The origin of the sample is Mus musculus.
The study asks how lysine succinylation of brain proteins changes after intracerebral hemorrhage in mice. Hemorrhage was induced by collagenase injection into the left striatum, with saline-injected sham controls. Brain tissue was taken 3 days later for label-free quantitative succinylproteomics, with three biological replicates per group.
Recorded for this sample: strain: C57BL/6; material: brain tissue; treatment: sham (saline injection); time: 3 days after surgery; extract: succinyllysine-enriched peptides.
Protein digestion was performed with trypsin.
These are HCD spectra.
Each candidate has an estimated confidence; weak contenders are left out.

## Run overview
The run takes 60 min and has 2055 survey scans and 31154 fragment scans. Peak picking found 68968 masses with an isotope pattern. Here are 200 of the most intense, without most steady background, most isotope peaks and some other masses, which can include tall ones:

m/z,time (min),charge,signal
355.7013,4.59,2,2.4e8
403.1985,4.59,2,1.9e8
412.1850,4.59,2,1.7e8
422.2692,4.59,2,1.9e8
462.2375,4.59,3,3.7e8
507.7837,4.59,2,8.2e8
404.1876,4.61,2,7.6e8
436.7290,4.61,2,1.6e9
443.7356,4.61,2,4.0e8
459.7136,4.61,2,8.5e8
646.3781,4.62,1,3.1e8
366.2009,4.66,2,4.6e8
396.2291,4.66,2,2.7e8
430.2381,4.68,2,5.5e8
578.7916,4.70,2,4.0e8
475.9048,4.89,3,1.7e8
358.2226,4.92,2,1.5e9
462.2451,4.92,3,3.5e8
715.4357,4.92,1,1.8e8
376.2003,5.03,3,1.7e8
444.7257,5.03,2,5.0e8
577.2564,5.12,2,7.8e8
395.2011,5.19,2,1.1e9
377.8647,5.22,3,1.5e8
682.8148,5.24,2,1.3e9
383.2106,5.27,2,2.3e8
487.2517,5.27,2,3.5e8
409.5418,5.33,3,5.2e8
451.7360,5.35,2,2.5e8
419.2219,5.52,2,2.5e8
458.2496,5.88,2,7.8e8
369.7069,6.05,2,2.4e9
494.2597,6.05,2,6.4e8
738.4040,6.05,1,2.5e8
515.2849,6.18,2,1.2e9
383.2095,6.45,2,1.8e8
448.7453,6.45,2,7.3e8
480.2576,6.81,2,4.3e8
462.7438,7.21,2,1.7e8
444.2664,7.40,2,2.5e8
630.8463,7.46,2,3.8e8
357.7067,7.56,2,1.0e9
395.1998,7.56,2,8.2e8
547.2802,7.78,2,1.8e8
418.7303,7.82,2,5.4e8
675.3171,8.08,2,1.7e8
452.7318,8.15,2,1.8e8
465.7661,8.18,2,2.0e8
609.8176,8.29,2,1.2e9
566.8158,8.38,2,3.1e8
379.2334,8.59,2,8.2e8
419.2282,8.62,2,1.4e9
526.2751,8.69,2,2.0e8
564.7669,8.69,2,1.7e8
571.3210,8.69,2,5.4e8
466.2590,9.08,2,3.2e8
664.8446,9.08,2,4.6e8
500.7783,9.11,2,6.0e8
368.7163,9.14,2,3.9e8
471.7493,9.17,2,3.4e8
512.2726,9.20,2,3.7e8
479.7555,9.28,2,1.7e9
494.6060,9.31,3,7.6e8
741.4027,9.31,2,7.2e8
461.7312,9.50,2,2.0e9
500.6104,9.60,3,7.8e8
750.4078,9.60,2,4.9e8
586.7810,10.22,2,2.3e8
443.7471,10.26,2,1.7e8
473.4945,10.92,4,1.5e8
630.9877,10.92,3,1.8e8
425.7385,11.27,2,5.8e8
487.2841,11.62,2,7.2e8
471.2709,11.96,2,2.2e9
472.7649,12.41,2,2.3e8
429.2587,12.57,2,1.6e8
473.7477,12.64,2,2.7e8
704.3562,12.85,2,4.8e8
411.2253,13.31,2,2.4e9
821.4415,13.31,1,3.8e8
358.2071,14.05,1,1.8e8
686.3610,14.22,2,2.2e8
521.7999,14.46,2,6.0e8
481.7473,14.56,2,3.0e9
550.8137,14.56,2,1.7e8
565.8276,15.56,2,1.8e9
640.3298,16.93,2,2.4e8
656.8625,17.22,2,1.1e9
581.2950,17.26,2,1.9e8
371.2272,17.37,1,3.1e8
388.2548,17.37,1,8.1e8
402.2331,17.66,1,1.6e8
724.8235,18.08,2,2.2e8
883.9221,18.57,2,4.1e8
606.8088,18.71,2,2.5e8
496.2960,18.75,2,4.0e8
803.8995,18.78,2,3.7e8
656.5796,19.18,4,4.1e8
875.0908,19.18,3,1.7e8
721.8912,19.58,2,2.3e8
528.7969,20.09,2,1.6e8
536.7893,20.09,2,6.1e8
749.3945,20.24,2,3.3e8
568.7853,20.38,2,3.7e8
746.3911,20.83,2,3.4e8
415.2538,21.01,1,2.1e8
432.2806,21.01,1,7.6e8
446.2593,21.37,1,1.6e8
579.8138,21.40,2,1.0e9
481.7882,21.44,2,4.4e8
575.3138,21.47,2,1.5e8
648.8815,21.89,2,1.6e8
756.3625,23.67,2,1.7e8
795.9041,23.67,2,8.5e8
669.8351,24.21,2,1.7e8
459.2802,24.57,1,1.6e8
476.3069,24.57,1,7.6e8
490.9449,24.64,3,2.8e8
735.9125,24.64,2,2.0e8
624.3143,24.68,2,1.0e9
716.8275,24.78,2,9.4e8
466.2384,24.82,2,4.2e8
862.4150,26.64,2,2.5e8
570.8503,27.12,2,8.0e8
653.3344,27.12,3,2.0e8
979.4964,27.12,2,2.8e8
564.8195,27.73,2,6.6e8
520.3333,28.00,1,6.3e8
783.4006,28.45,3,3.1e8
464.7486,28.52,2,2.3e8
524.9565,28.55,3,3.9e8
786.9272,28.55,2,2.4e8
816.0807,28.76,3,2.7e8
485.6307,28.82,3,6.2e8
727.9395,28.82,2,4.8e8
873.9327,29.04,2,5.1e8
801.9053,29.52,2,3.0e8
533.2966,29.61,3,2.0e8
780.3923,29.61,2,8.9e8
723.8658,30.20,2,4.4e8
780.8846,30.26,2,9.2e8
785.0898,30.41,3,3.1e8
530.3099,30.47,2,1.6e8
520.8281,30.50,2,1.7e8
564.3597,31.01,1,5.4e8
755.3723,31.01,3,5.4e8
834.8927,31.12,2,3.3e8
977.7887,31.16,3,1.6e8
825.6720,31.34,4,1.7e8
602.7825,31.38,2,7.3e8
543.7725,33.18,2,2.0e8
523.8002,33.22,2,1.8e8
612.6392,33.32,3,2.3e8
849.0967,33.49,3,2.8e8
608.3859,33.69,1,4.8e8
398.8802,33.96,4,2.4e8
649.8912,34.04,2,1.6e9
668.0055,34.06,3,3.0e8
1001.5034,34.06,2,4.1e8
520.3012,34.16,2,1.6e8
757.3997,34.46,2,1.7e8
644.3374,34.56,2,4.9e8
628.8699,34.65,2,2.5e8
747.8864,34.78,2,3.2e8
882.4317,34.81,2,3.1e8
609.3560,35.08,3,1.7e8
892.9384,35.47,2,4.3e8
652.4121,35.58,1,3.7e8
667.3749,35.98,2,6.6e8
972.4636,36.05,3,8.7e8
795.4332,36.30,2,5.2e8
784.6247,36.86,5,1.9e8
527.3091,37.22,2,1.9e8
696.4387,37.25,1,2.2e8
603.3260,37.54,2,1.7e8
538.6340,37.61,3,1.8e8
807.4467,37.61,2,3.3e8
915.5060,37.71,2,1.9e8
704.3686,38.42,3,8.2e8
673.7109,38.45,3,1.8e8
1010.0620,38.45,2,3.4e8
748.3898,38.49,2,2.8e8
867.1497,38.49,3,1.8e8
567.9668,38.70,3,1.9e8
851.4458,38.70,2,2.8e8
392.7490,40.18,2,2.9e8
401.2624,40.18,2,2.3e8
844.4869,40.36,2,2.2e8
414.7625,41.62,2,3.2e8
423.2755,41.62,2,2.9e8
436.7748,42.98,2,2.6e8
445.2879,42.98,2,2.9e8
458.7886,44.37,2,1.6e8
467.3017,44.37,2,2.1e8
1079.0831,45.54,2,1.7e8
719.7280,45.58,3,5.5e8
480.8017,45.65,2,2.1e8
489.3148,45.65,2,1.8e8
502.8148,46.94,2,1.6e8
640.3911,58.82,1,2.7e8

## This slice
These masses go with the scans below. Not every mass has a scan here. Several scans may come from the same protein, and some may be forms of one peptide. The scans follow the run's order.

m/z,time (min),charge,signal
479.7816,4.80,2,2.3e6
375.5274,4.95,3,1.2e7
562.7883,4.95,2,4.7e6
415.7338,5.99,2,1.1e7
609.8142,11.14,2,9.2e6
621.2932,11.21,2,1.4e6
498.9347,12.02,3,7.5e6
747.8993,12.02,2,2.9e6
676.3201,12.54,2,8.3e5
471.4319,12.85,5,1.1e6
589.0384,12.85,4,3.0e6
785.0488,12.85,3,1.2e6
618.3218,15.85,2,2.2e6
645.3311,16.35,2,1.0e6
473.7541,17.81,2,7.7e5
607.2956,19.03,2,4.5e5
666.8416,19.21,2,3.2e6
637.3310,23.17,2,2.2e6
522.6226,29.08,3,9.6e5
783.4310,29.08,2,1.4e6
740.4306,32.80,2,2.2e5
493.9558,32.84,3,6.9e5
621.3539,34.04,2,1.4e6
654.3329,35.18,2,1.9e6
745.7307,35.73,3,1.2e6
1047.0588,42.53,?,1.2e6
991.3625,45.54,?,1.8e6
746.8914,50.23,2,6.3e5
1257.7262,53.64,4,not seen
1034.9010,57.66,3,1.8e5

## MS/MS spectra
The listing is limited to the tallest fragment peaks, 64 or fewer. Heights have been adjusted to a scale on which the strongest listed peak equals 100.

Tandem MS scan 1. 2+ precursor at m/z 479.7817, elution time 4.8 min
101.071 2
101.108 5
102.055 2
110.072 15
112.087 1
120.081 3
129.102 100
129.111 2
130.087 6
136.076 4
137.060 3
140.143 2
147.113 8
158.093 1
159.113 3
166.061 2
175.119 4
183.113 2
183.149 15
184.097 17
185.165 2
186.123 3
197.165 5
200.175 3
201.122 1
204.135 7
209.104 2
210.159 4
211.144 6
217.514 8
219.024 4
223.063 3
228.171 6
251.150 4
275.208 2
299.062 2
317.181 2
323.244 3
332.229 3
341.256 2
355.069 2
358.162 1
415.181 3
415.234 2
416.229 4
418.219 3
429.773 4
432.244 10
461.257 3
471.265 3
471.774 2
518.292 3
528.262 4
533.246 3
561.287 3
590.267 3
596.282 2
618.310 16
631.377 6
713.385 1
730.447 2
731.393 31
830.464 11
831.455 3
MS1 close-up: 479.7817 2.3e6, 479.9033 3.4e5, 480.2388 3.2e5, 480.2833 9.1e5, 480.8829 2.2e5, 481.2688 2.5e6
Top candidate: KVLGEK[Succinyl]GK - 99%
Protein: Pyruvate kinase PKM (Pkm, P52480)
Peak assignments: 101.108 = a1 | 102.055 = imm(E) | 129.102 = y1-H2O | 130.087 = y1-NH3 | 147.113 = y1 | 186.123 = y2-H2O | 200.175 = a2 | 204.135 = y2 | 210.159 = b2-H2O | 211.144 = b2-NH3 | 228.171 = b2 | 323.244 = b3-H2O | 341.256 = b3 | 415.181 = internal GEK[Succinyl] | 432.244 = y3 | 471.265 = prec-NH3^2 | 561.287 = y4 | 618.310 = y5 | 713.385 = y6-H2O | 731.393 = y6 | 830.464 = y7

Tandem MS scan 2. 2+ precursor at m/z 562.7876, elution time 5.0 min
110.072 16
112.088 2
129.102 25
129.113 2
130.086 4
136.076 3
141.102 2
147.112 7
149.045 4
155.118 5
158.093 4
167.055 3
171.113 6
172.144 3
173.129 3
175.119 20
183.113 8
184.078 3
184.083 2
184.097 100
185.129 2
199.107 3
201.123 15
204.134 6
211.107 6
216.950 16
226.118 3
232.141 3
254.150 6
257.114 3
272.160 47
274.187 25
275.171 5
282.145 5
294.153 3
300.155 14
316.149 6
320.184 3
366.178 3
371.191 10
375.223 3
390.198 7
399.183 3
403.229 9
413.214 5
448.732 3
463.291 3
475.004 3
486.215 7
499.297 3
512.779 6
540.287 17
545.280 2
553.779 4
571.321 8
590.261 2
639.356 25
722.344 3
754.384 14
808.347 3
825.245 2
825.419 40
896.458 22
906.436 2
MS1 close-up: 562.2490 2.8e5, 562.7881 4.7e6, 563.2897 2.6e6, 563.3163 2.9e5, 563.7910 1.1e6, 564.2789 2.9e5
Top candidate: K[Succinyl]AADVHEVR - 99%
Protein: Pyruvate kinase PKM (Pkm, P52480)
Peak assignments: 110.072 = imm(H) | 112.088 = imm(R-NH3) | 129.113 = imm(R) | 158.093 = y1-NH3 | 175.119 = y1 | 201.123 = a1 | 272.160 = a2 | 274.187 = y2 | 282.145 = b2-H2O | 300.155 = b2 | 320.184 = y5^2 | 366.178 = internal VHE | 371.191 = b3 | 403.229 = y3 | 413.214 = y7^2 | 448.732 = y8^2 | 486.215 = b4 | 540.287 = y4 | 553.779 = prec-H2O^2 | 639.356 = y5 | 722.344 = b6 | 754.384 = y6 | 825.419 = y7 | 896.458 = y8

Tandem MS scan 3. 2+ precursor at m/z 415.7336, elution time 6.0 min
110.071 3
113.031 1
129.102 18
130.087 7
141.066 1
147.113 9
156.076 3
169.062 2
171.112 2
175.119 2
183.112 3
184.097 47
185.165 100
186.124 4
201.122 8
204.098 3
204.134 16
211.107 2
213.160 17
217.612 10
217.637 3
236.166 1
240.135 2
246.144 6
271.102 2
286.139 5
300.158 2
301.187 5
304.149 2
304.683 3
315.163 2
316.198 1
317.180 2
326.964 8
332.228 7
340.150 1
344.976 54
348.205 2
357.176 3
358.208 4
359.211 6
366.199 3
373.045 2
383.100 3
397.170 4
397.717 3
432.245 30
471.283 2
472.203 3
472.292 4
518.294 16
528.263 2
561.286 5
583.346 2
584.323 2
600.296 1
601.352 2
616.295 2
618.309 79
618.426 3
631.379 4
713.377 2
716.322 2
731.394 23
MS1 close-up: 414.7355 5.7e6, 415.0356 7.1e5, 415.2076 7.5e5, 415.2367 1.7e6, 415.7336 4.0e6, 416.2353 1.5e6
Against scan 1, this peptide measures about 128.10 Da lighter. The peaks in common include that scan's y1, y2, y3, y4, y5 and y6. Moved by the same mass: that scan's b3 to 213.160 (b2 here).
Top candidate: VLGEK[Succinyl]GK - 99%
Protein: Pyruvate kinase PKM (Pkm, P52480)
Peak assignments: 129.102 = y1-H2O | 130.087 = y1-NH3 | 147.113 = y1 | 171.112 = internal LG | 185.165 = a2 | 186.124 = y2-H2O | 204.134 = y2 | 213.160 = b2 | 286.139 = internal K[Succinyl]G | 300.158 = internal LGE | 366.199 = y6^2 | 432.245 = y3 | 472.203 = internal GEK[Succinyl]G | 528.263 = internal LGEK[Succinyl] | 561.286 = y4 | 600.296 = y5-H2O | 618.309 = y5 | 713.377 = y6-H2O | 731.394 = y6

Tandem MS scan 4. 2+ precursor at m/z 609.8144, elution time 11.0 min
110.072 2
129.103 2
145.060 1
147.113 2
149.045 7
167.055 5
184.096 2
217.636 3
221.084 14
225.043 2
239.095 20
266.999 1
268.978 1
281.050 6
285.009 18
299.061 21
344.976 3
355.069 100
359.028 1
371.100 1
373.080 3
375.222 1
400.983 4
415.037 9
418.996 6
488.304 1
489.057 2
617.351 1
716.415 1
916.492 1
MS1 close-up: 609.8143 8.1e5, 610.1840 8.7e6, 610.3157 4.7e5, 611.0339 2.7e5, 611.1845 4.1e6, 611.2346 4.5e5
Top candidate: GSGTAEVELK[Succinyl]K - 90%
Protein: Pyruvate kinase PKM (Pkm, P52480)
Peak assignments: 129.103 = y1-H2O | 145.060 = b2 | 147.113 = y1 | 375.222 = y2 | 488.304 = y3 | 617.351 = y4 | 716.415 = y5 | 916.492 = y7

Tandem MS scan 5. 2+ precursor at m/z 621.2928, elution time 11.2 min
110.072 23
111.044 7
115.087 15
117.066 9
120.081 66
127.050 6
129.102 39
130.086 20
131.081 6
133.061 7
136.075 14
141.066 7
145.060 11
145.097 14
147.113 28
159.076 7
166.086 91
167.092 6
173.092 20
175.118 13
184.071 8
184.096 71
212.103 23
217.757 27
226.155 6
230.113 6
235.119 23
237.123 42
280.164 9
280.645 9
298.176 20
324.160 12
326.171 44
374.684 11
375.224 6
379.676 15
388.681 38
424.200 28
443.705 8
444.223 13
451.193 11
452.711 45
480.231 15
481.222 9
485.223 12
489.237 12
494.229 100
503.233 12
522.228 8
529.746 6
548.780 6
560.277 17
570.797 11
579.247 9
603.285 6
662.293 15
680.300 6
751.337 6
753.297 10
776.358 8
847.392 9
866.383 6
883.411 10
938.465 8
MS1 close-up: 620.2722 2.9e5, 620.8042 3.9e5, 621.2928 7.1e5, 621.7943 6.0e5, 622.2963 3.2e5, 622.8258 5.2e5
Top candidate: PK[Succinyl]PHSEAGTAF - 90%
Protein: Pyruvate kinase PKM (Pkm, P52480)
Peak assignments: 110.072 = imm(H) | 120.081 = imm(F) | 131.081 = internal GT-CO | 141.066 = internal GT-H2O | 145.097 = internal TA-CO | 159.076 = internal GT | 166.086 = y1 | 173.092 = internal TA | 212.103 = internal AGT-H2O | 230.113 = internal AGT | 235.119 = internal PH | 237.123 = y2 | 298.176 = a2 | 324.160 = b5^2 | 326.171 = b2 | 379.676 = b6-H2O^2 | 388.681 = b6^2 | 424.200 = b7^2 | 443.705 = b8-H2O^2 | 451.193 = internal PHSE | 452.711 = b8^2 | 494.229 = b9-H2O^2 | 503.233 = b9^2 | 522.228 = internal PHSEA | 529.746 = b10-H2O^2 | 560.277 = b4 | 776.358 = b6 | 847.392 = b7

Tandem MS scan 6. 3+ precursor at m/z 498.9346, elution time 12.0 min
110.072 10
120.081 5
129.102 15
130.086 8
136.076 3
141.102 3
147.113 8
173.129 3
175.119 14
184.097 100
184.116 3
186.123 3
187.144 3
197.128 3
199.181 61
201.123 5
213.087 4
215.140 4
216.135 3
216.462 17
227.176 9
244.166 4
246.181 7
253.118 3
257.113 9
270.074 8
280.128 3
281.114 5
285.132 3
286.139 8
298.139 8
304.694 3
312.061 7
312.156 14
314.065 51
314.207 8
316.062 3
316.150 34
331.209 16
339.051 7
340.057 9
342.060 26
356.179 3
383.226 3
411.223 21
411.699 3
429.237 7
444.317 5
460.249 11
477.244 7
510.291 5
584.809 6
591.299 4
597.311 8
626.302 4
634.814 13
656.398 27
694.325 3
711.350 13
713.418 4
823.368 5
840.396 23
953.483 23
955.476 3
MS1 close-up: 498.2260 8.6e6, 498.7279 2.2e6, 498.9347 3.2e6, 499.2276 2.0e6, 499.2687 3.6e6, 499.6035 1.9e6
Top candidate: IISK[Succinyl]IENHEGVR - 99%
Protein: Pyruvate kinase PKM (Pkm, P52480)
Peak assignments: 110.072 = imm(H) | 175.119 = y1 | 199.181 = a2 | 227.176 = b2 | 286.139 = internal EGV | 314.207 = b3 | 331.209 = y3 | 356.179 = y6^2 | 411.223 = internal ISK[Succinyl]-H2O | 411.699 = y7-H2O^2 | 429.237 = internal ISK[Succinyl] | 460.249 = y4 | 477.244 = y8^2 | 591.299 = y9^2 | 597.311 = y5 | 626.302 = y10-NH3^2 | 634.814 = y10^2 | 694.325 = y6-NH3 | 711.350 = y6 | 823.368 = y7-NH3 | 840.396 = y7 | 953.483 = y8

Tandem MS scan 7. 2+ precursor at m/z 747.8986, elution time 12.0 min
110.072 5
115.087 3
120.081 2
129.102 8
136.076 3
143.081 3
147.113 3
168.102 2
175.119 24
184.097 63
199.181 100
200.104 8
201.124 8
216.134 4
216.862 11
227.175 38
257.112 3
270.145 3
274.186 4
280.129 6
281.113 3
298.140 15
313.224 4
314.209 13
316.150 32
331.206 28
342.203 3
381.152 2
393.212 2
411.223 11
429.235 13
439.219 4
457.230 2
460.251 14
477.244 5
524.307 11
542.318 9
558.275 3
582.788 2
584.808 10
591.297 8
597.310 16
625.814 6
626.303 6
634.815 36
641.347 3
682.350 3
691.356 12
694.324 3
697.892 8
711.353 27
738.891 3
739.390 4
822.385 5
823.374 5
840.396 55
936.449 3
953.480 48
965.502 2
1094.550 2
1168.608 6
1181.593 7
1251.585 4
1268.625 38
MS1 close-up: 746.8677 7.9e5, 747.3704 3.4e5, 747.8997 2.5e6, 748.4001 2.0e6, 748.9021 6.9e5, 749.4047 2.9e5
Same neutral mass as scan 6, at another charge and at about the same time. Recurring here: that scan's y4, y5, y6, y7, y8, y8^2, y9^2 and y10^2.
Top candidate: IISK[Succinyl]IENHEGVR - 99%
Protein: Pyruvate kinase PKM (Pkm, P52480)
Peak assignments: 110.072 = imm(H) | 175.119 = y1 | 199.181 = a2 | 201.124 = internal IS | 227.175 = b2 | 274.186 = y2 | 298.140 = internal SK[Succinyl]-H2O | 314.209 = b3 | 316.150 = internal SK[Succinyl] | 331.206 = y3 | 342.203 = internal K[Succinyl]I | 381.152 = internal ENH | 411.223 = internal ISK[Succinyl]-H2O | 429.235 = internal ISK[Succinyl] | 460.251 = y4 | 477.244 = y8^2 | 524.307 = b4-H2O | 542.318 = b4 | 558.275 = internal SK[Succinyl]IE | 591.297 = y9^2 | 597.310 = y5 | 625.814 = y10-H2O^2 | 626.303 = y10-NH3^2 | 634.815 = y10^2 | 682.350 = y11-H2O^2 | 691.356 = y11^2 | 694.324 = y6-NH3 | 711.353 = y6 | 738.891 = prec-H2O^2 | 739.390 = prec-NH3^2 | 822.385 = y7-H2O | 823.374 = y7-NH3 | 840.396 = y7 | 936.449 = y8-NH3 | 953.480 = y8 | 1181.593 = y9 | 1251.585 = y10-NH3 | 1268.625 = y10

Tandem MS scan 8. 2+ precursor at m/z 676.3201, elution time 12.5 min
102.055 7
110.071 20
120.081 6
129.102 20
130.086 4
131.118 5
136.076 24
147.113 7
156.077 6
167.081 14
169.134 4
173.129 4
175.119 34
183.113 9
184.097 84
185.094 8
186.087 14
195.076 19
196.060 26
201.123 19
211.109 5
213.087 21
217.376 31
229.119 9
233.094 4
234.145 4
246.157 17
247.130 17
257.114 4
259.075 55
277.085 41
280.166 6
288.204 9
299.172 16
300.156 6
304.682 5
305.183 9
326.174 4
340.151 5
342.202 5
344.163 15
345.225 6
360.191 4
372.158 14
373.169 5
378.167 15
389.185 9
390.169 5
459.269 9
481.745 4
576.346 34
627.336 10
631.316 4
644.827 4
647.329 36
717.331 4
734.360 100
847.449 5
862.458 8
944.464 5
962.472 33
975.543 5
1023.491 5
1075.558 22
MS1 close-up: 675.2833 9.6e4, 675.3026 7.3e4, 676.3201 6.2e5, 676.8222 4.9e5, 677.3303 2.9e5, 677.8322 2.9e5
Top candidate: EM[Oxidation]IK[Succinyl]SGMNVAR - 99%
Protein: Pyruvate kinase PKM (Pkm, P52480)
Peak assignments: 102.055 = a1 | 175.119 = y1 | 213.087 = b2-CH4SO | 246.157 = y2 | 259.075 = b2-H2O | 277.085 = b2 | 326.174 = b3-CH4SO | 342.202 = internal IK[Succinyl] | 345.225 = y3 | 372.158 = b3-H2O | 373.169 = internal K[Succinyl]SG | 390.169 = b3 | 459.269 = y4 | 481.745 = y8^2 | 647.329 = y6 | 717.331 = y7-NH3 | 734.360 = y7 | 944.464 = y8-H2O | 962.472 = y8 | 1075.558 = y9

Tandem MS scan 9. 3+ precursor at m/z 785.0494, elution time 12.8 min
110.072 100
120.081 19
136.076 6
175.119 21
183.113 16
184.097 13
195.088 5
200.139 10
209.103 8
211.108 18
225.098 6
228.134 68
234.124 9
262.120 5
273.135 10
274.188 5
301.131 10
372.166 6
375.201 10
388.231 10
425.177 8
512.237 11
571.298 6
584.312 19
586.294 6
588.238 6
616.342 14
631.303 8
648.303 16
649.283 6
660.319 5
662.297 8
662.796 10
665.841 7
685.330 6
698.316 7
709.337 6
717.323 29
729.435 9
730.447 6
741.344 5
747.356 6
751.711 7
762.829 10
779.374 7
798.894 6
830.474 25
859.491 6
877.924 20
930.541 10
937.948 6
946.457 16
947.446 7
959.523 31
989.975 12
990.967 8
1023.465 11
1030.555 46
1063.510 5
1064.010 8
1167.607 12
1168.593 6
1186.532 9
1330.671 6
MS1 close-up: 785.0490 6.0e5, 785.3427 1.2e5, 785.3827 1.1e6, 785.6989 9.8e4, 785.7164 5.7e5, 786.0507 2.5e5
Top candidate: LNFSHGTHEYHAETIK[Succinyl]NVR - 99%
Protein: Pyruvate kinase PKM (Pkm, P52480)
Peak assignments: 110.072 = imm(H) | 120.081 = imm(F) | 136.076 = imm(Y) | 175.119 = y1 | 195.088 = internal HG | 200.139 = a2 | 209.103 = internal HA | 211.108 = b2-NH3 | 225.098 = internal SH | 228.134 = b2 | 234.124 = internal NF-CO | 262.120 = internal NF | 273.135 = internal YH-CO | 274.188 = y2 | 301.131 = internal YH | 372.166 = internal FSH | 375.201 = b3 | 388.231 = y3 | 425.177 = internal GTHE | 512.237 = b9^2 | 584.312 = y9^2 | 616.342 = y4 | 660.319 = y16^3 | 662.297 = b11^2 | 662.796 = b11^2 iso1 | 665.841 = y10^2 | 709.337 = y17^3 | 729.435 = y5 | 747.356 = y18^3 | 779.374 = prec-NH3^3 | 798.894 = y12^2 | 830.474 = y6 | 877.924 = y14^2 | 937.948 = y15-NH3^2 | 946.457 = y15^2 | 959.523 = y7 | 989.975 = y16^2 | 1023.465 = b9 | 1030.555 = y8 | 1063.510 = y17^2 | 1064.010 = y17^2 iso1 | 1167.607 = y9 | 1186.532 = b10 | 1330.671 = y10

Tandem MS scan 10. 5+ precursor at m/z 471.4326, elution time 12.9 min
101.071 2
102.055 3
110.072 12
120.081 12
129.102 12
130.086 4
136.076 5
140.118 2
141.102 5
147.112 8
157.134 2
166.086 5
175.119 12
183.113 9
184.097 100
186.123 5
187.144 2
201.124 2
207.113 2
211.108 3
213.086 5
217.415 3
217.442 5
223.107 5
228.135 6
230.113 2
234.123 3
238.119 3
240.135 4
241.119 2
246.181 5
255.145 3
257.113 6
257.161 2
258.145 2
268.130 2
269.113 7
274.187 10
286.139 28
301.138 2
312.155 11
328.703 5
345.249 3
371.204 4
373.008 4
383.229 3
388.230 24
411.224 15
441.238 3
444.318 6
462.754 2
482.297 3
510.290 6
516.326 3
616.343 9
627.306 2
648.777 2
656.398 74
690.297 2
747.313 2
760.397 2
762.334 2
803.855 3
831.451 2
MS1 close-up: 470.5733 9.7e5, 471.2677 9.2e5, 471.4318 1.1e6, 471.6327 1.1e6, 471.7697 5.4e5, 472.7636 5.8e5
Same neutral mass as scan 9, at another charge and at about the same time. Shared peaks include that scan's b2, y1, y2, y3 and y4.
Top candidate: LNFSHGTHEYHAETIK[Succinyl]NVR - 90%
Protein: Pyruvate kinase PKM (Pkm, P52480)
Peak assignments: 102.055 = imm(E) | 110.072 = imm(H) | 120.081 = imm(F) | 136.076 = imm(Y) | 175.119 = y1 | 211.108 = b2-NH3 | 228.135 = b2 | 257.161 = y2-NH3 | 274.187 = y2 | 371.204 = y3-NH3 | 388.230 = y3 | 616.343 = y4 | 762.334 = b13^2 | 803.855 = b14-H2O^2

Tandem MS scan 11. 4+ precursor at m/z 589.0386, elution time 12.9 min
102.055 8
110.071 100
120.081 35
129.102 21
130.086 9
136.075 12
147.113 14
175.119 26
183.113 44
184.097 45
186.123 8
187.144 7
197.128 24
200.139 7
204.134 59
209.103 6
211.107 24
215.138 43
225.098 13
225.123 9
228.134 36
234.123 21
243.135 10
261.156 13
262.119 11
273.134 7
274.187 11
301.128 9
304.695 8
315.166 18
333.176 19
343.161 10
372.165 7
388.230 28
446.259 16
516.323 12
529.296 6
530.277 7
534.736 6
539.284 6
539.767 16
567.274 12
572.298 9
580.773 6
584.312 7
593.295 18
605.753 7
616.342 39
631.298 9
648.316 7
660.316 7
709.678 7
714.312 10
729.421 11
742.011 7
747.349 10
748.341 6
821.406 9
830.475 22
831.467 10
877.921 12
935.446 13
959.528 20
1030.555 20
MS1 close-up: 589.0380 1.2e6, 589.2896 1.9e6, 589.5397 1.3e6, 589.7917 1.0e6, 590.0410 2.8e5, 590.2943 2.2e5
Same neutral mass as scan 9, in a different charge state and at about the same time. Shared peaks include scan 9's y5, y6, y7, y8, y9^2, y14^2, y16^3 and y18^3.
Top candidate: LNFSHGTHEYHAETIK[Succinyl]NVR - 99%
Protein: Pyruvate kinase PKM (Pkm, P52480)
Peak assignments: 102.055 = imm(E) | 110.071 = imm(H) | 120.081 = imm(F) | 136.075 = imm(Y) | 175.119 = y1 | 187.144 = internal TI-CO | 197.128 = internal TI-H2O | 200.139 = a2 | 209.103 = internal HA | 211.107 = b2-NH3 | 215.138 = internal TI | 225.098 = internal SH | 228.134 = b2 | 234.123 = internal NF-CO | 262.119 = internal NF | 273.134 = internal YH-CO | 274.187 = y2 | 301.128 = internal YH | 315.166 = internal K[Succinyl]N-CO | 343.161 = internal K[Succinyl]N | 372.165 = internal FSH | 388.230 = y3 | 584.312 = y9^2 | 616.342 = y4 | 631.298 = y15^3 | 660.316 = y16^3 | 729.421 = y5 | 747.349 = y18^3 | 830.475 = y6 | 877.921 = y14^2 | 959.528 = y7 | 1030.555 = y8

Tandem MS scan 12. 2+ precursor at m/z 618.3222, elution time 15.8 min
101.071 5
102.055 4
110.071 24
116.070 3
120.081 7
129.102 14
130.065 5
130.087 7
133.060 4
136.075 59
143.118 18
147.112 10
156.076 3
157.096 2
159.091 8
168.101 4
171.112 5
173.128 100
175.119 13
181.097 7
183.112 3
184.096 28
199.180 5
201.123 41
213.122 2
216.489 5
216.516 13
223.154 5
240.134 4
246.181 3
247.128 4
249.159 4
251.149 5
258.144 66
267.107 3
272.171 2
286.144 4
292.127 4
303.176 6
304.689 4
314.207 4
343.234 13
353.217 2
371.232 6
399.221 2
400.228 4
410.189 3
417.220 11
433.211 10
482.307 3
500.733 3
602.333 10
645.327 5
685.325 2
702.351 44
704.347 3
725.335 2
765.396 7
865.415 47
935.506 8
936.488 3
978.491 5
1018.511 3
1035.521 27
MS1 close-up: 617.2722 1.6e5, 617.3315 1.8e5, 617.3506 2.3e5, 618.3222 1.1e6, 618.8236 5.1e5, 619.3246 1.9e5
Top candidate: SLGLYGK[Succinyl]NQR - 99%
Protein: Glutathione S-transferase P 1 (Gstp1, P19157) (or a close relative)
Peak assignments: 101.071 = imm(Q) | 136.075 = imm(Y) | 143.118 = internal LG-CO | 171.112 = internal LG | 173.128 = a2 | 175.119 = y1 | 183.112 = b2-H2O | 201.123 = b2 | 240.134 = b3-H2O | 258.144 = b3 | 303.176 = y2 | 343.234 = a4 | 353.217 = b4-H2O | 371.232 = b4 | 417.220 = y3 | 433.211 = y6^2 | 645.327 = y4 | 685.325 = y5-NH3 | 702.351 = y5 | 865.415 = y6 | 978.491 = y7 | 1035.521 = y8

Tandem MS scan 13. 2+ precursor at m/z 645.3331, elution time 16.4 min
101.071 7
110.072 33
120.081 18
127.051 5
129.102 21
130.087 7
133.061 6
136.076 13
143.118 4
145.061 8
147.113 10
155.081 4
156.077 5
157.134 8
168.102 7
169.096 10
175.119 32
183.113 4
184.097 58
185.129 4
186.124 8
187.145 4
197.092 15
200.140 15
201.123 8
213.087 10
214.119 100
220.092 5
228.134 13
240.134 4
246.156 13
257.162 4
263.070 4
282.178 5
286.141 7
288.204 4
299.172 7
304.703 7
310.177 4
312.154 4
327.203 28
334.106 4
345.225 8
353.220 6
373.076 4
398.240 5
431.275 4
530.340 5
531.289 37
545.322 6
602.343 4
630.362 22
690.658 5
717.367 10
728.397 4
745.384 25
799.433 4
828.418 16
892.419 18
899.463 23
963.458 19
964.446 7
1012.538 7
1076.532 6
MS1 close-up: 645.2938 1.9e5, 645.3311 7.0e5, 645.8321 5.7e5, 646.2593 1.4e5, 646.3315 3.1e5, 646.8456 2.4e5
Top candidate: VNLAM[Oxidation]DVGK[Succinyl]AR - 90%
Protein: Pyruvate kinase PKM (Pkm, P52480)
Peak assignments: 157.134 = internal LA-CO | 175.119 = y1 | 185.129 = internal LA | 186.124 = a2 | 197.092 = b2-NH3 | 200.140 = internal NL-CO | 214.119 = b2 | 228.134 = internal NL | 246.156 = y2 | 263.070 = internal M[Oxidation]D | 286.141 = internal GK[Succinyl] | 299.172 = internal NLA | 310.177 = b3-NH3 | 327.203 = b3 | 334.106 = internal AM[Oxidation]D | 398.240 = b4 | 531.289 = y4 | 630.362 = y5 | 745.384 = y6 | 828.418 = y7-CH4SO | 892.419 = y7 | 899.463 = y8-CH4SO | 963.458 = y8 | 1012.538 = y9-CH4SO | 1076.532 = y9

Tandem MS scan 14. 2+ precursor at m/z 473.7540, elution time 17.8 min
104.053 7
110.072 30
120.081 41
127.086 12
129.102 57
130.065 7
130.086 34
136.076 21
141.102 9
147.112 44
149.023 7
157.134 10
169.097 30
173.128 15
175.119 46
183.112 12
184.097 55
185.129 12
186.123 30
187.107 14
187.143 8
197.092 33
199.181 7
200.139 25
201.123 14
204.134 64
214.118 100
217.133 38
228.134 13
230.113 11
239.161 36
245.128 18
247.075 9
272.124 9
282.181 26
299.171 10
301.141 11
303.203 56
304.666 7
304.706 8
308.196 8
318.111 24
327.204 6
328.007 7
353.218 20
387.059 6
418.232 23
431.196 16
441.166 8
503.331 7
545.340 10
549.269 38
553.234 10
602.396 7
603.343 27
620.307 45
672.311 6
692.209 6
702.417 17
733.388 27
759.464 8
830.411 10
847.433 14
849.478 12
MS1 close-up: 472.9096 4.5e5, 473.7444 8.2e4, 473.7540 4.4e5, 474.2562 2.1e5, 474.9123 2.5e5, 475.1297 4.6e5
Relative to scan 13, the neutral mass is about 343.16 Da lighter. Shared peaks include that scan's b2 and b3. Shifted by that mass: scan 13's y7 to 549.269 (y5 here), y8 to 620.307 (y6 here), y9 to 733.388 (y7 here).
Top candidate: VNLAMDVGK - 99%
Protein: Pyruvate kinase PKM (Pkm, P52480)
Peak assignments: 104.053 = imm(M) | 129.102 = y1-H2O | 130.086 = y1-NH3 | 147.112 = y1 | 157.134 = internal LA-CO | 185.129 = internal LA | 186.123 = a2 | 187.107 = y2-NH3 | 197.092 = b2-NH3 | 200.139 = internal NL-CO | 204.134 = y2 | 214.118 = b2 | 228.134 = internal NL | 247.075 = internal MD | 272.124 = internal DVG | 299.171 = internal NLA | 303.203 = y3 | 318.111 = internal AMD | 327.204 = b3 | 418.232 = y4 | 431.196 = internal LAMD | 549.269 = y5 | 620.307 = y6 | 733.388 = y7 | 830.411 = y8-NH3 | 847.433 = y8

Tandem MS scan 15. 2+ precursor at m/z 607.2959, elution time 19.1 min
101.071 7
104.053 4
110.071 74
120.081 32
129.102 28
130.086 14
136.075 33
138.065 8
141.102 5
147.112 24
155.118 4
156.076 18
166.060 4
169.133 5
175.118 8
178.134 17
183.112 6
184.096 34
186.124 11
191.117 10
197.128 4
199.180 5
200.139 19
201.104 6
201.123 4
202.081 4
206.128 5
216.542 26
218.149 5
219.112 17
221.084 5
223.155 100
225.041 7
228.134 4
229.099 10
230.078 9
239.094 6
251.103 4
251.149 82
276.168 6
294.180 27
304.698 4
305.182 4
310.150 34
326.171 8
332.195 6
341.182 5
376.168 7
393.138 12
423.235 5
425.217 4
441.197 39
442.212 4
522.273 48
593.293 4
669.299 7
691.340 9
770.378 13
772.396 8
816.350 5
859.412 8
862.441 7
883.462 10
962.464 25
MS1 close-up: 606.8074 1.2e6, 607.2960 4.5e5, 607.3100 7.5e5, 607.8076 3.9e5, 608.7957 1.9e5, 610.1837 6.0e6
Top candidate: NDYVK[Succinyl]ALPGH - 40%
Protein: Glutathione S-transferase P 1 (Gstp1, P19157) (or a close relative), if the peptide is right
Peak assignments: 110.071 = imm(H) | 136.075 = imm(Y) | 138.065 = y1-H2O | 156.076 = y1 | 202.081 = a2 | 230.078 = b2 | 310.150 = y3 | 393.138 = b3 | 423.235 = y4

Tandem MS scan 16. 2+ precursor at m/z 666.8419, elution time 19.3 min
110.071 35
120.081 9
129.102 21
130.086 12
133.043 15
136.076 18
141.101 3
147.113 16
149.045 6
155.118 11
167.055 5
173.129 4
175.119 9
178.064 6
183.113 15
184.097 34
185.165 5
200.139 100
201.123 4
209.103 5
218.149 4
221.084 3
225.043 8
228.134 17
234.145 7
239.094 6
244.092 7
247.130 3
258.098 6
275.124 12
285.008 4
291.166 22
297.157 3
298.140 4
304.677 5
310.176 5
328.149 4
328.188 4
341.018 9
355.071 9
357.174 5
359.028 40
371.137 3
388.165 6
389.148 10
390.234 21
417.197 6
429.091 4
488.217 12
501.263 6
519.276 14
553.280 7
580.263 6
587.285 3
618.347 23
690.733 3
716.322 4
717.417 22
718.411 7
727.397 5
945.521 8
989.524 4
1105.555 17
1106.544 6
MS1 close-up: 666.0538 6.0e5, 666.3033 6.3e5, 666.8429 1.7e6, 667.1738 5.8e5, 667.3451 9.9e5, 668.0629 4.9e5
Top candidate: NIC[Carbamidomethyl]K[Succinyl]VVEVGSK - 99%
Protein: Pyruvate kinase PKM (Pkm, P52480)
Peak assignments: 129.102 = y1-H2O | 130.086 = y1-NH3 | 133.043 = imm(C(cam)) | 147.113 = y1 | 200.139 = a2 | 228.134 = b2 | 234.145 = y2 | 291.166 = y3 | 328.188 = internal K[Succinyl]V | 371.137 = b3-NH3 | 388.165 = b3 | 389.148 = internal C[Carbamidomethyl]K[Succinyl] | 390.234 = y4 | 488.217 = internal C[Carbamidomethyl]K[Succinyl]V | 501.263 = y5-H2O | 519.276 = y5 | 553.280 = y9^2 | 587.285 = internal C[Carbamidomethyl]K[Succinyl]VV | 618.347 = y6 | 717.417 = y7 | 945.521 = y8 | 1105.555 = y9

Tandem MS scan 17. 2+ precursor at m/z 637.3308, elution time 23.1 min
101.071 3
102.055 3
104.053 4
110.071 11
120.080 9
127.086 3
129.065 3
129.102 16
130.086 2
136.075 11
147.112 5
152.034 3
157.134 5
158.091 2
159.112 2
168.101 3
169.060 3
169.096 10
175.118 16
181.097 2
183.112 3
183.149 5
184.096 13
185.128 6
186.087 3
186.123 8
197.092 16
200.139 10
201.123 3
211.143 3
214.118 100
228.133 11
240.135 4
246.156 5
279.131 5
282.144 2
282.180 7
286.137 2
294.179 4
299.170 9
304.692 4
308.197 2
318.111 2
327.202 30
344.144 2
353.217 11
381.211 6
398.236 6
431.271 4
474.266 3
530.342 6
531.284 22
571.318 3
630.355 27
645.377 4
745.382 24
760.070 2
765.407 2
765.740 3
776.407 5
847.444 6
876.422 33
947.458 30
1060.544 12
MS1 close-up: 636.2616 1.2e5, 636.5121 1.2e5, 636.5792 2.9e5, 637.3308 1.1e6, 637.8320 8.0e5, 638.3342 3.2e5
Against scan 13, this peptide measures about 16.00 Da lighter. The peaks in common include scan 13's b2, b3, b4, y1, y2, y4, y5 and y6. Moved by the same mass: that scan's y7 to 876.422, y8 to 947.458, y9 to 1060.544.
Top candidate: VNLAMDVGK[Succinyl]AR - 99%
Protein: Pyruvate kinase PKM (Pkm, P52480)
Peak assignments: 104.053 = imm(M) | 157.134 = internal LA-CO | 158.091 = y1-NH3 | 175.118 = y1 | 185.128 = internal LA | 186.123 = a2 | 197.092 = b2-NH3 | 200.139 = internal NL-CO | 214.118 = b2 | 228.133 = internal NL | 246.156 = y2 | 286.137 = internal GK[Succinyl] | 299.170 = internal NLA | 318.111 = internal AMD | 327.202 = b3 | 381.211 = b4-NH3 | 398.236 = b4 | 474.266 = y3 | 531.284 = y4 | 630.355 = y5 | 745.382 = y6 | 876.422 = y7 | 947.458 = y8 | 1060.544 = y9

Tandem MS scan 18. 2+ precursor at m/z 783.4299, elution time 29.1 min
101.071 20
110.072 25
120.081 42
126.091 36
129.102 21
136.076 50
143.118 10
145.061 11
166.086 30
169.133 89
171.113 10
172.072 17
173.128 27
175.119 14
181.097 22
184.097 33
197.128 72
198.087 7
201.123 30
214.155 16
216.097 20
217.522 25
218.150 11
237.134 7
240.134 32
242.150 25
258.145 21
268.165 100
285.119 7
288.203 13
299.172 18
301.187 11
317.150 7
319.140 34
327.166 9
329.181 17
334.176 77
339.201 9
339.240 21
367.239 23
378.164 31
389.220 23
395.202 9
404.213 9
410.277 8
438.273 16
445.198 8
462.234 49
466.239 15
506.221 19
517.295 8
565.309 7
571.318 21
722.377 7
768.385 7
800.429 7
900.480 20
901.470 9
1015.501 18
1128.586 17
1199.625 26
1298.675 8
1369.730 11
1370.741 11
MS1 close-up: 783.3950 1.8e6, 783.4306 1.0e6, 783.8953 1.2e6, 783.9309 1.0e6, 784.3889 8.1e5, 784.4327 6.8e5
Top candidate: PVAVALDTK[Succinyl]GPEIR - 90%
Protein: Pyruvate kinase PKM (Pkm, P52480)
Peak assignments: 169.133 = a2 | 175.119 = y1 | 197.128 = b2 | 242.150 = internal AVA | 268.165 = b3 | 288.203 = y2 | 410.277 = a5 | 438.273 = b5 | 571.318 = y5 | 900.480 = y7 | 1015.501 = y8 | 1128.586 = y9 | 1199.625 = y10 | 1369.730 = y12 | 1370.741 = y12 iso1

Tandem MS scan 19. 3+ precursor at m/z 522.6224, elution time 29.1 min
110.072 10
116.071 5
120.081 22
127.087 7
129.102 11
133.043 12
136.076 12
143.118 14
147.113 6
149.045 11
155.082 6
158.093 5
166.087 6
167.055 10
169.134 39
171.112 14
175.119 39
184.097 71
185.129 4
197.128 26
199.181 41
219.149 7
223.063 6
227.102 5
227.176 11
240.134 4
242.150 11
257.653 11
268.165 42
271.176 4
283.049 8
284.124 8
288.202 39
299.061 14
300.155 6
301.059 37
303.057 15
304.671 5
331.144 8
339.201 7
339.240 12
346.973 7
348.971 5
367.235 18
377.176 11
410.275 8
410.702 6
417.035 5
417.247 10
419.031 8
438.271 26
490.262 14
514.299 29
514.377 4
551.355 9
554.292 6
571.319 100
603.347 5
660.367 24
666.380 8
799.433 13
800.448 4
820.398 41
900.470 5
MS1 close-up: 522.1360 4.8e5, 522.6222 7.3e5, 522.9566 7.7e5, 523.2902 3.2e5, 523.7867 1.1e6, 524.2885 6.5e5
Same neutral mass as scan 18, in a different charge state and at about the same time. Shared peaks include scan 18's b2, b3, b5, y1, y2 and y5.
Top candidate: PVAVALDTK[Succinyl]GPEIR - 90%
Protein: Pyruvate kinase PKM (Pkm, P52480)
Peak assignments: 127.087 = internal GP-CO | 143.118 = internal VA-CO | 155.082 = internal GP | 158.093 = y1-NH3 | 169.134 = a2 | 171.112 = internal VA | 175.119 = y1 | 185.129 = internal AL | 197.128 = b2 | 227.102 = internal PE | 242.150 = internal AVA | 257.653 = y4^2 | 268.165 = b3 | 271.176 = y2-NH3 | 284.124 = internal GPE | 288.202 = y2 | 300.155 = internal ALD | 339.240 = a4 | 367.235 = b4 | 410.275 = a5 | 417.247 = y3 | 438.271 = b5 | 514.299 = y4 | 551.355 = b6 | 554.292 = y5-NH3 | 571.319 = y5 | 666.380 = b7 | 799.433 = y6

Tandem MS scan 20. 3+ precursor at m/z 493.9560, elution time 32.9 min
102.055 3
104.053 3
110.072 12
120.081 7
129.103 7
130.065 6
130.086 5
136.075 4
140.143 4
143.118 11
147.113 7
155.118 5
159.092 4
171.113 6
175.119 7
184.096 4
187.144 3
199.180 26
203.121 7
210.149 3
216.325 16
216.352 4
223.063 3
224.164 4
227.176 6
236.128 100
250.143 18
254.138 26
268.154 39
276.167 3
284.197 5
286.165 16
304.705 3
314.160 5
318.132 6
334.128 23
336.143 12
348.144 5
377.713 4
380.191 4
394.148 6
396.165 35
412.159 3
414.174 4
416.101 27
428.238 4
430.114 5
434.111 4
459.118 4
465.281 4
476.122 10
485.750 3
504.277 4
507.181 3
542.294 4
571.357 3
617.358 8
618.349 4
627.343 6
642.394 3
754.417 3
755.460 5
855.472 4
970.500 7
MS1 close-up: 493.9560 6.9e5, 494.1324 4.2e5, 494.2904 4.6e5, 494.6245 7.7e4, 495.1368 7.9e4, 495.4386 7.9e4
Top candidate: ILGLLDTHLK[Succinyl]TR - 99%
Protein: Elongation factor 1-gamma (Eef1g, Q9D8N0)
Peak assignments: 110.072 = imm(H) | 175.119 = y1 | 199.180 = a2 | 227.176 = b2 | 276.167 = y2 | 284.197 = b3 | 377.713 = y5^2 | 428.238 = y6^2 | 485.750 = y7^2 | 504.277 = y3 | 542.294 = y8^2 | 617.358 = y4 | 618.349 = y10-H2O^2 | 627.343 = y10^2 | 754.417 = y5 | 855.472 = y6 | 970.500 = y7

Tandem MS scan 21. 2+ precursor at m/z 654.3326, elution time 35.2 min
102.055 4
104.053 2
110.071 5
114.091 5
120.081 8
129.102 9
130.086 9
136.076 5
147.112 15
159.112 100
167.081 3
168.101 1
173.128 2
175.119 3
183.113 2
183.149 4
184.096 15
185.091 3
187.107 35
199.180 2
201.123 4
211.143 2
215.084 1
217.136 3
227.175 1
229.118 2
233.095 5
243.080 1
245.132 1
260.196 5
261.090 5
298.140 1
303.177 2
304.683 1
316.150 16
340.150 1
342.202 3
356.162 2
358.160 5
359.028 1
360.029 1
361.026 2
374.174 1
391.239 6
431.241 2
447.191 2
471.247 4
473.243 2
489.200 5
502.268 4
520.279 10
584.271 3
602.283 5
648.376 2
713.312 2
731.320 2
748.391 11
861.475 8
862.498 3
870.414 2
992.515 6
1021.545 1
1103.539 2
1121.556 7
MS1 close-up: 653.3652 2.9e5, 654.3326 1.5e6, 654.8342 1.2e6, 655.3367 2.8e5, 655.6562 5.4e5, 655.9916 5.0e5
Top candidate: SVEMLK[Succinyl]EMIK - 99%
Protein: Pyruvate kinase PKM (Pkm, P52480)
Peak assignments: 102.055 = imm(E) | 104.053 = imm(M) | 129.102 = y1-H2O | 130.086 = y1-NH3 | 147.112 = y1 | 159.112 = a2 | 187.107 = b2 | 201.123 = internal VE-CO | 217.136 = internal ML-CO | 229.118 = internal VE | 233.095 = internal EM-CO | 243.080 = internal EM-H2O | 245.132 = internal ML | 260.196 = y2 | 261.090 = internal EM | 298.140 = b3-H2O | 316.150 = b3 | 340.150 = internal K[Succinyl]E-H2O | 342.202 = internal LK[Succinyl] | 356.162 = internal EML-H2O | 358.160 = internal K[Succinyl]E | 374.174 = internal EML | 391.239 = y3 | 431.241 = y6^2 | 447.191 = b4 | 471.247 = internal LK[Succinyl]E | 473.243 = internal MLK[Succinyl] | 489.200 = internal K[Succinyl]EM | 502.268 = y4-H2O | 520.279 = y4 | 602.283 = internal EMLK[Succinyl] | 748.391 = y5 | 861.475 = y6 | 992.515 = y7 | 1103.539 = y8-H2O | 1121.556 = y8

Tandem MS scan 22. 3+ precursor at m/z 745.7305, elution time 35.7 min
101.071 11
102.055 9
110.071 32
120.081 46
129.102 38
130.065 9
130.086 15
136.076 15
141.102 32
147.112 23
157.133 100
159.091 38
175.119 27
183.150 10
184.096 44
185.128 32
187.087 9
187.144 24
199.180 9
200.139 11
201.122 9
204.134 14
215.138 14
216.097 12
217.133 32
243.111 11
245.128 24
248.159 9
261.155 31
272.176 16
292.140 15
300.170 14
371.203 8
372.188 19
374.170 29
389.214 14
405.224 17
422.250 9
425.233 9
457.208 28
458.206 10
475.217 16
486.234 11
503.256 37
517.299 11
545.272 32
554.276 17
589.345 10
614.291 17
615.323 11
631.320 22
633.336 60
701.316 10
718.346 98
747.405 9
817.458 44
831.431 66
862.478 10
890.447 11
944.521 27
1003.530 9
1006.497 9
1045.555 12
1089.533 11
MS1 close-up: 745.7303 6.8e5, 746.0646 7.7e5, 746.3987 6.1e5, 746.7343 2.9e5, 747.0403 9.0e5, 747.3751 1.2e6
Top candidate: ALPGHLK[Succinyl]PFETLLSQNQGGK - 99%
Protein: Glutathione S-transferase P 1 (Gstp1, P19157) (or a close relative)
Peak assignments: 101.071 = imm(Q) | 102.055 = imm(E) | 110.071 = imm(H) | 120.081 = imm(F) | 129.102 = y1-H2O | 130.086 = y1-NH3 | 147.112 = y1 | 157.133 = a2 | 185.128 = b2 | 187.144 = internal TL-CO | 201.122 = internal LS | 204.134 = y2 | 215.138 = internal TL | 216.097 = internal SQ | 217.133 = internal PF-CO | 243.111 = internal QN | 245.128 = internal PF | 261.155 = y3 | 292.140 = internal PGH | 371.203 = y4-H2O | 372.188 = y4-NH3 | 374.170 = internal PFE | 389.214 = y4 | 405.224 = internal LPGH | 475.217 = internal PFET | 486.234 = y5-NH3 | 503.256 = y5 | 589.345 = b6 | 614.291 = y6-NH3 | 631.320 = y6 | 633.336 = internal PGHLK[Succinyl] | 701.316 = y7-NH3 | 718.346 = y7 | 817.458 = b7 | 831.431 = y8 | 944.521 = y9 | 1045.555 = y10

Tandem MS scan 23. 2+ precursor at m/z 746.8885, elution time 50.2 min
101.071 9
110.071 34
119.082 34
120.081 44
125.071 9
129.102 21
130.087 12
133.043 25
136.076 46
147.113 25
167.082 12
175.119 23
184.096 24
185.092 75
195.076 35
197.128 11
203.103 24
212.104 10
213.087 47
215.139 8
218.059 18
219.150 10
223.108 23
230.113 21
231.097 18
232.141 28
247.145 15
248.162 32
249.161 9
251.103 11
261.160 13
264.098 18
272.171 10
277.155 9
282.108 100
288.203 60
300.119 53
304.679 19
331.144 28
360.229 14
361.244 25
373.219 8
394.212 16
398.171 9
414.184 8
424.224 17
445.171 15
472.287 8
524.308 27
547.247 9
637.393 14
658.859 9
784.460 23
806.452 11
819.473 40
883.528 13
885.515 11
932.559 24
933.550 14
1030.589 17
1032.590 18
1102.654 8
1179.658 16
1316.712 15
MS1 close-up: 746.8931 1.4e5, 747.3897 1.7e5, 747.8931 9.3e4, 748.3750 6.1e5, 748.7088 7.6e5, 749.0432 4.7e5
Top candidate: DPSYFVFLYLTK - 99%
Protein: Prolyl endopeptidase-like (Prepl, Q8C167)
Peak assignments: 120.081 = imm(F) | 129.102 = y1-H2O | 130.087 = y1-NH3 | 136.076 = imm(Y) | 147.113 = y1 | 185.092 = a2 | 195.076 = b2-H2O | 197.128 = internal LT-H2O | 213.087 = b2 | 215.139 = internal LT | 219.150 = internal FV-CO | 223.108 = internal SY-CO | 247.145 = internal FV | 248.162 = y2 | 249.161 = internal LY-CO | 251.103 = internal SY | 261.160 = internal FL | 277.155 = internal LY | 282.108 = b3-H2O | 300.119 = b3 | 360.229 = internal VFL | 361.244 = y3 | 394.212 = internal FVF | 398.171 = internal SYF | 424.224 = internal FLY | 445.171 = b4-H2O | 524.308 = y4 | 637.393 = y5 | 784.460 = y6 | 883.528 = y7 | 1030.589 = y8

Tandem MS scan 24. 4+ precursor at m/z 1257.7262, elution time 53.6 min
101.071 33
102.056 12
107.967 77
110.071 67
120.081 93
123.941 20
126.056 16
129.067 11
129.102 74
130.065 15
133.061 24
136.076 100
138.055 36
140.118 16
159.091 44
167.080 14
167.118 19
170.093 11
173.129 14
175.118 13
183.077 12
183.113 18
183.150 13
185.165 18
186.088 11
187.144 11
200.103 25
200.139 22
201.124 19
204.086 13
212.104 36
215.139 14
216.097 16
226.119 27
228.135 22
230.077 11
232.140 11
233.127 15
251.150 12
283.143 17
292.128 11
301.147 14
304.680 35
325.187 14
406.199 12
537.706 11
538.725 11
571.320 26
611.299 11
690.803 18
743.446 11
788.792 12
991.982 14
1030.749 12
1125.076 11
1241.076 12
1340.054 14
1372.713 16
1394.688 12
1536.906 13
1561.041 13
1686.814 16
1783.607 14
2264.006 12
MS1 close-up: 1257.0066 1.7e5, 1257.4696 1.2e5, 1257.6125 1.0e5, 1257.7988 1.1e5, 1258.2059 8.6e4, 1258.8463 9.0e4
Top candidate: none found

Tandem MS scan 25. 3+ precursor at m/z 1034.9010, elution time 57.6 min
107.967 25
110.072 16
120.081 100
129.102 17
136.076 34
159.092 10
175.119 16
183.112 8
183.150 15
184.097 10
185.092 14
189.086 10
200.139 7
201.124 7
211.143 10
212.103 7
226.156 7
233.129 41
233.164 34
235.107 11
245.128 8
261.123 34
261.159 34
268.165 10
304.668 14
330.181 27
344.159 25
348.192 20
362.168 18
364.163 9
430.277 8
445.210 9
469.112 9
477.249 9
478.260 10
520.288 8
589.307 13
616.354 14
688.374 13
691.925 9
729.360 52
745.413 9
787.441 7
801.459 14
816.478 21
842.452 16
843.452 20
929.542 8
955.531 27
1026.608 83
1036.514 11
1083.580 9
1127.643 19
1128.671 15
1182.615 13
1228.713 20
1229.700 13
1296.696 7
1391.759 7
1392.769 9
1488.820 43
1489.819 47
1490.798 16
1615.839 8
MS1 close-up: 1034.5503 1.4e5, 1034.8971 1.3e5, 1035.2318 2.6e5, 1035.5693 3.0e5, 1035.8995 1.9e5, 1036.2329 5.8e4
Top candidate: IFSFPAPSHVVIATFPYTTPISIWLAAR - 99%
Protein: Testis-expressed protein 264 homolog (Tex264, E9Q137)
Peak assignments: 110.072 = imm(H) | 120.081 = imm(F) | 136.076 = imm(Y) | 159.092 = imm(W) | 175.119 = y1 | 183.112 = internal IS-H2O | 183.150 = internal PI-CO | 185.092 = internal PS | 201.124 = internal IS | 211.143 = internal PI | 233.129 = internal PY-CO | 233.164 = a2 | 235.107 = internal FS | 245.128 = internal FP | 261.123 = internal PY | 261.159 = b2 | 330.181 = b3-H2O | 344.159 = internal PYT-H2O | 348.192 = b3 | 362.168 = internal PYT | 430.277 = y4 | 477.249 = b4-H2O | 520.288 = internal PSHVV | 589.307 = internal PAPSHV | 616.354 = y5 | 816.478 = y7 | 929.542 = y8 | 1026.608 = y9 | 1083.580 = b10 | 1127.643 = y10 | 1182.615 = b11 | 1228.713 = y11 | 1391.759 = y12 | 1392.769 = y12 iso1 | 1488.820 = y13 | 1489.819 = y13 iso1

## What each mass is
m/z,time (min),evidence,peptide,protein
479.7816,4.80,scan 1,KVLGEK[Succinyl]GK,Pkm
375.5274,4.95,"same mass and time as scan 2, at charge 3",K[Succinyl]AADVHEVR,Pkm
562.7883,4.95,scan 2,K[Succinyl]AADVHEVR,Pkm
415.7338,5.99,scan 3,VLGEK[Succinyl]GK,Pkm
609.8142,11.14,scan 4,GSGTAEVELK[Succinyl]K,Pkm
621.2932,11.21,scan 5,PK[Succinyl]PHSEAGTAF,Pkm
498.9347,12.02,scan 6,IISK[Succinyl]IENHEGVR,Pkm
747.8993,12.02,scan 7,IISK[Succinyl]IENHEGVR,Pkm
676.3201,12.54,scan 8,EM[Oxidation]IK[Succinyl]SGMNVAR,Pkm
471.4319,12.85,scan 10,LNFSHGTHEYHAETIK[Succinyl]NVR,Pkm
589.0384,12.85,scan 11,LNFSHGTHEYHAETIK[Succinyl]NVR,Pkm
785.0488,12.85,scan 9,LNFSHGTHEYHAETIK[Succinyl]NVR,Pkm
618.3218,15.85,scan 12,SLGLYGK[Succinyl]NQR,Gstp1 (or a close relative)
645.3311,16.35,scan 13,VNLAM[Oxidation]DVGK[Succinyl]AR,Pkm
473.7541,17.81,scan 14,VNLAMDVGK,Pkm
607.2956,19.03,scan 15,NDYVK[Succinyl]ALPGH (only a guess),"Gstp1 (or a close relative), if the peptide is right"
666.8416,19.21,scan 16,NIC[Carbamidomethyl]K[Succinyl]VVEVGSK,Pkm
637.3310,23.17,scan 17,VNLAMDVGK[Succinyl]AR,Pkm
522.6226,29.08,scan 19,PVAVALDTK[Succinyl]GPEIR,Pkm
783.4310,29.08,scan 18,PVAVALDTK[Succinyl]GPEIR,Pkm
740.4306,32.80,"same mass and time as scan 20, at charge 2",ILGLLDTHLK[Succinyl]TR,Eef1g
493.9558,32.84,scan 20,ILGLLDTHLK[Succinyl]TR,Eef1g
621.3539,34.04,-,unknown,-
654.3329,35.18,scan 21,SVEMLK[Succinyl]EMIK,Pkm
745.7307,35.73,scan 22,ALPGHLK[Succinyl]PFETLLSQNQGGK,Gstp1 (or a close relative)
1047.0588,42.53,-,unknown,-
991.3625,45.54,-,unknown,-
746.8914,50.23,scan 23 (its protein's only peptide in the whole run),DPSYFVFLYLTK,Prepl (rests on one peptide)
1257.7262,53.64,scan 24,unknown,-
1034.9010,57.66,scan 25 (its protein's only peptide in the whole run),IFSFPAPSHVVIATFPYTTPISIWLAAR,Tex264 (rests on one peptide)

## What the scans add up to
- Scans 1, 2, 3, 4, 5, 6, 7, 8, 9, 10, 11, 13, 14, 16, 17, 18, 19 and 21: 13 peptides of Pyruvate kinase PKM (Pkm, P52480). These scans cover residues 2-12, 57-92, 107-120, 126-136, 163-173, 247-263, 267-278 and 490-500 of its 531 residues.
- Scans 12 and 22: 2 peptides of Glutathione S-transferase P 1 (Gstp1, P19157). These scans cover residues 76-85 and 122-141 of its 210 residues. Each could also come from a close relative. Scan 15 may belong here too.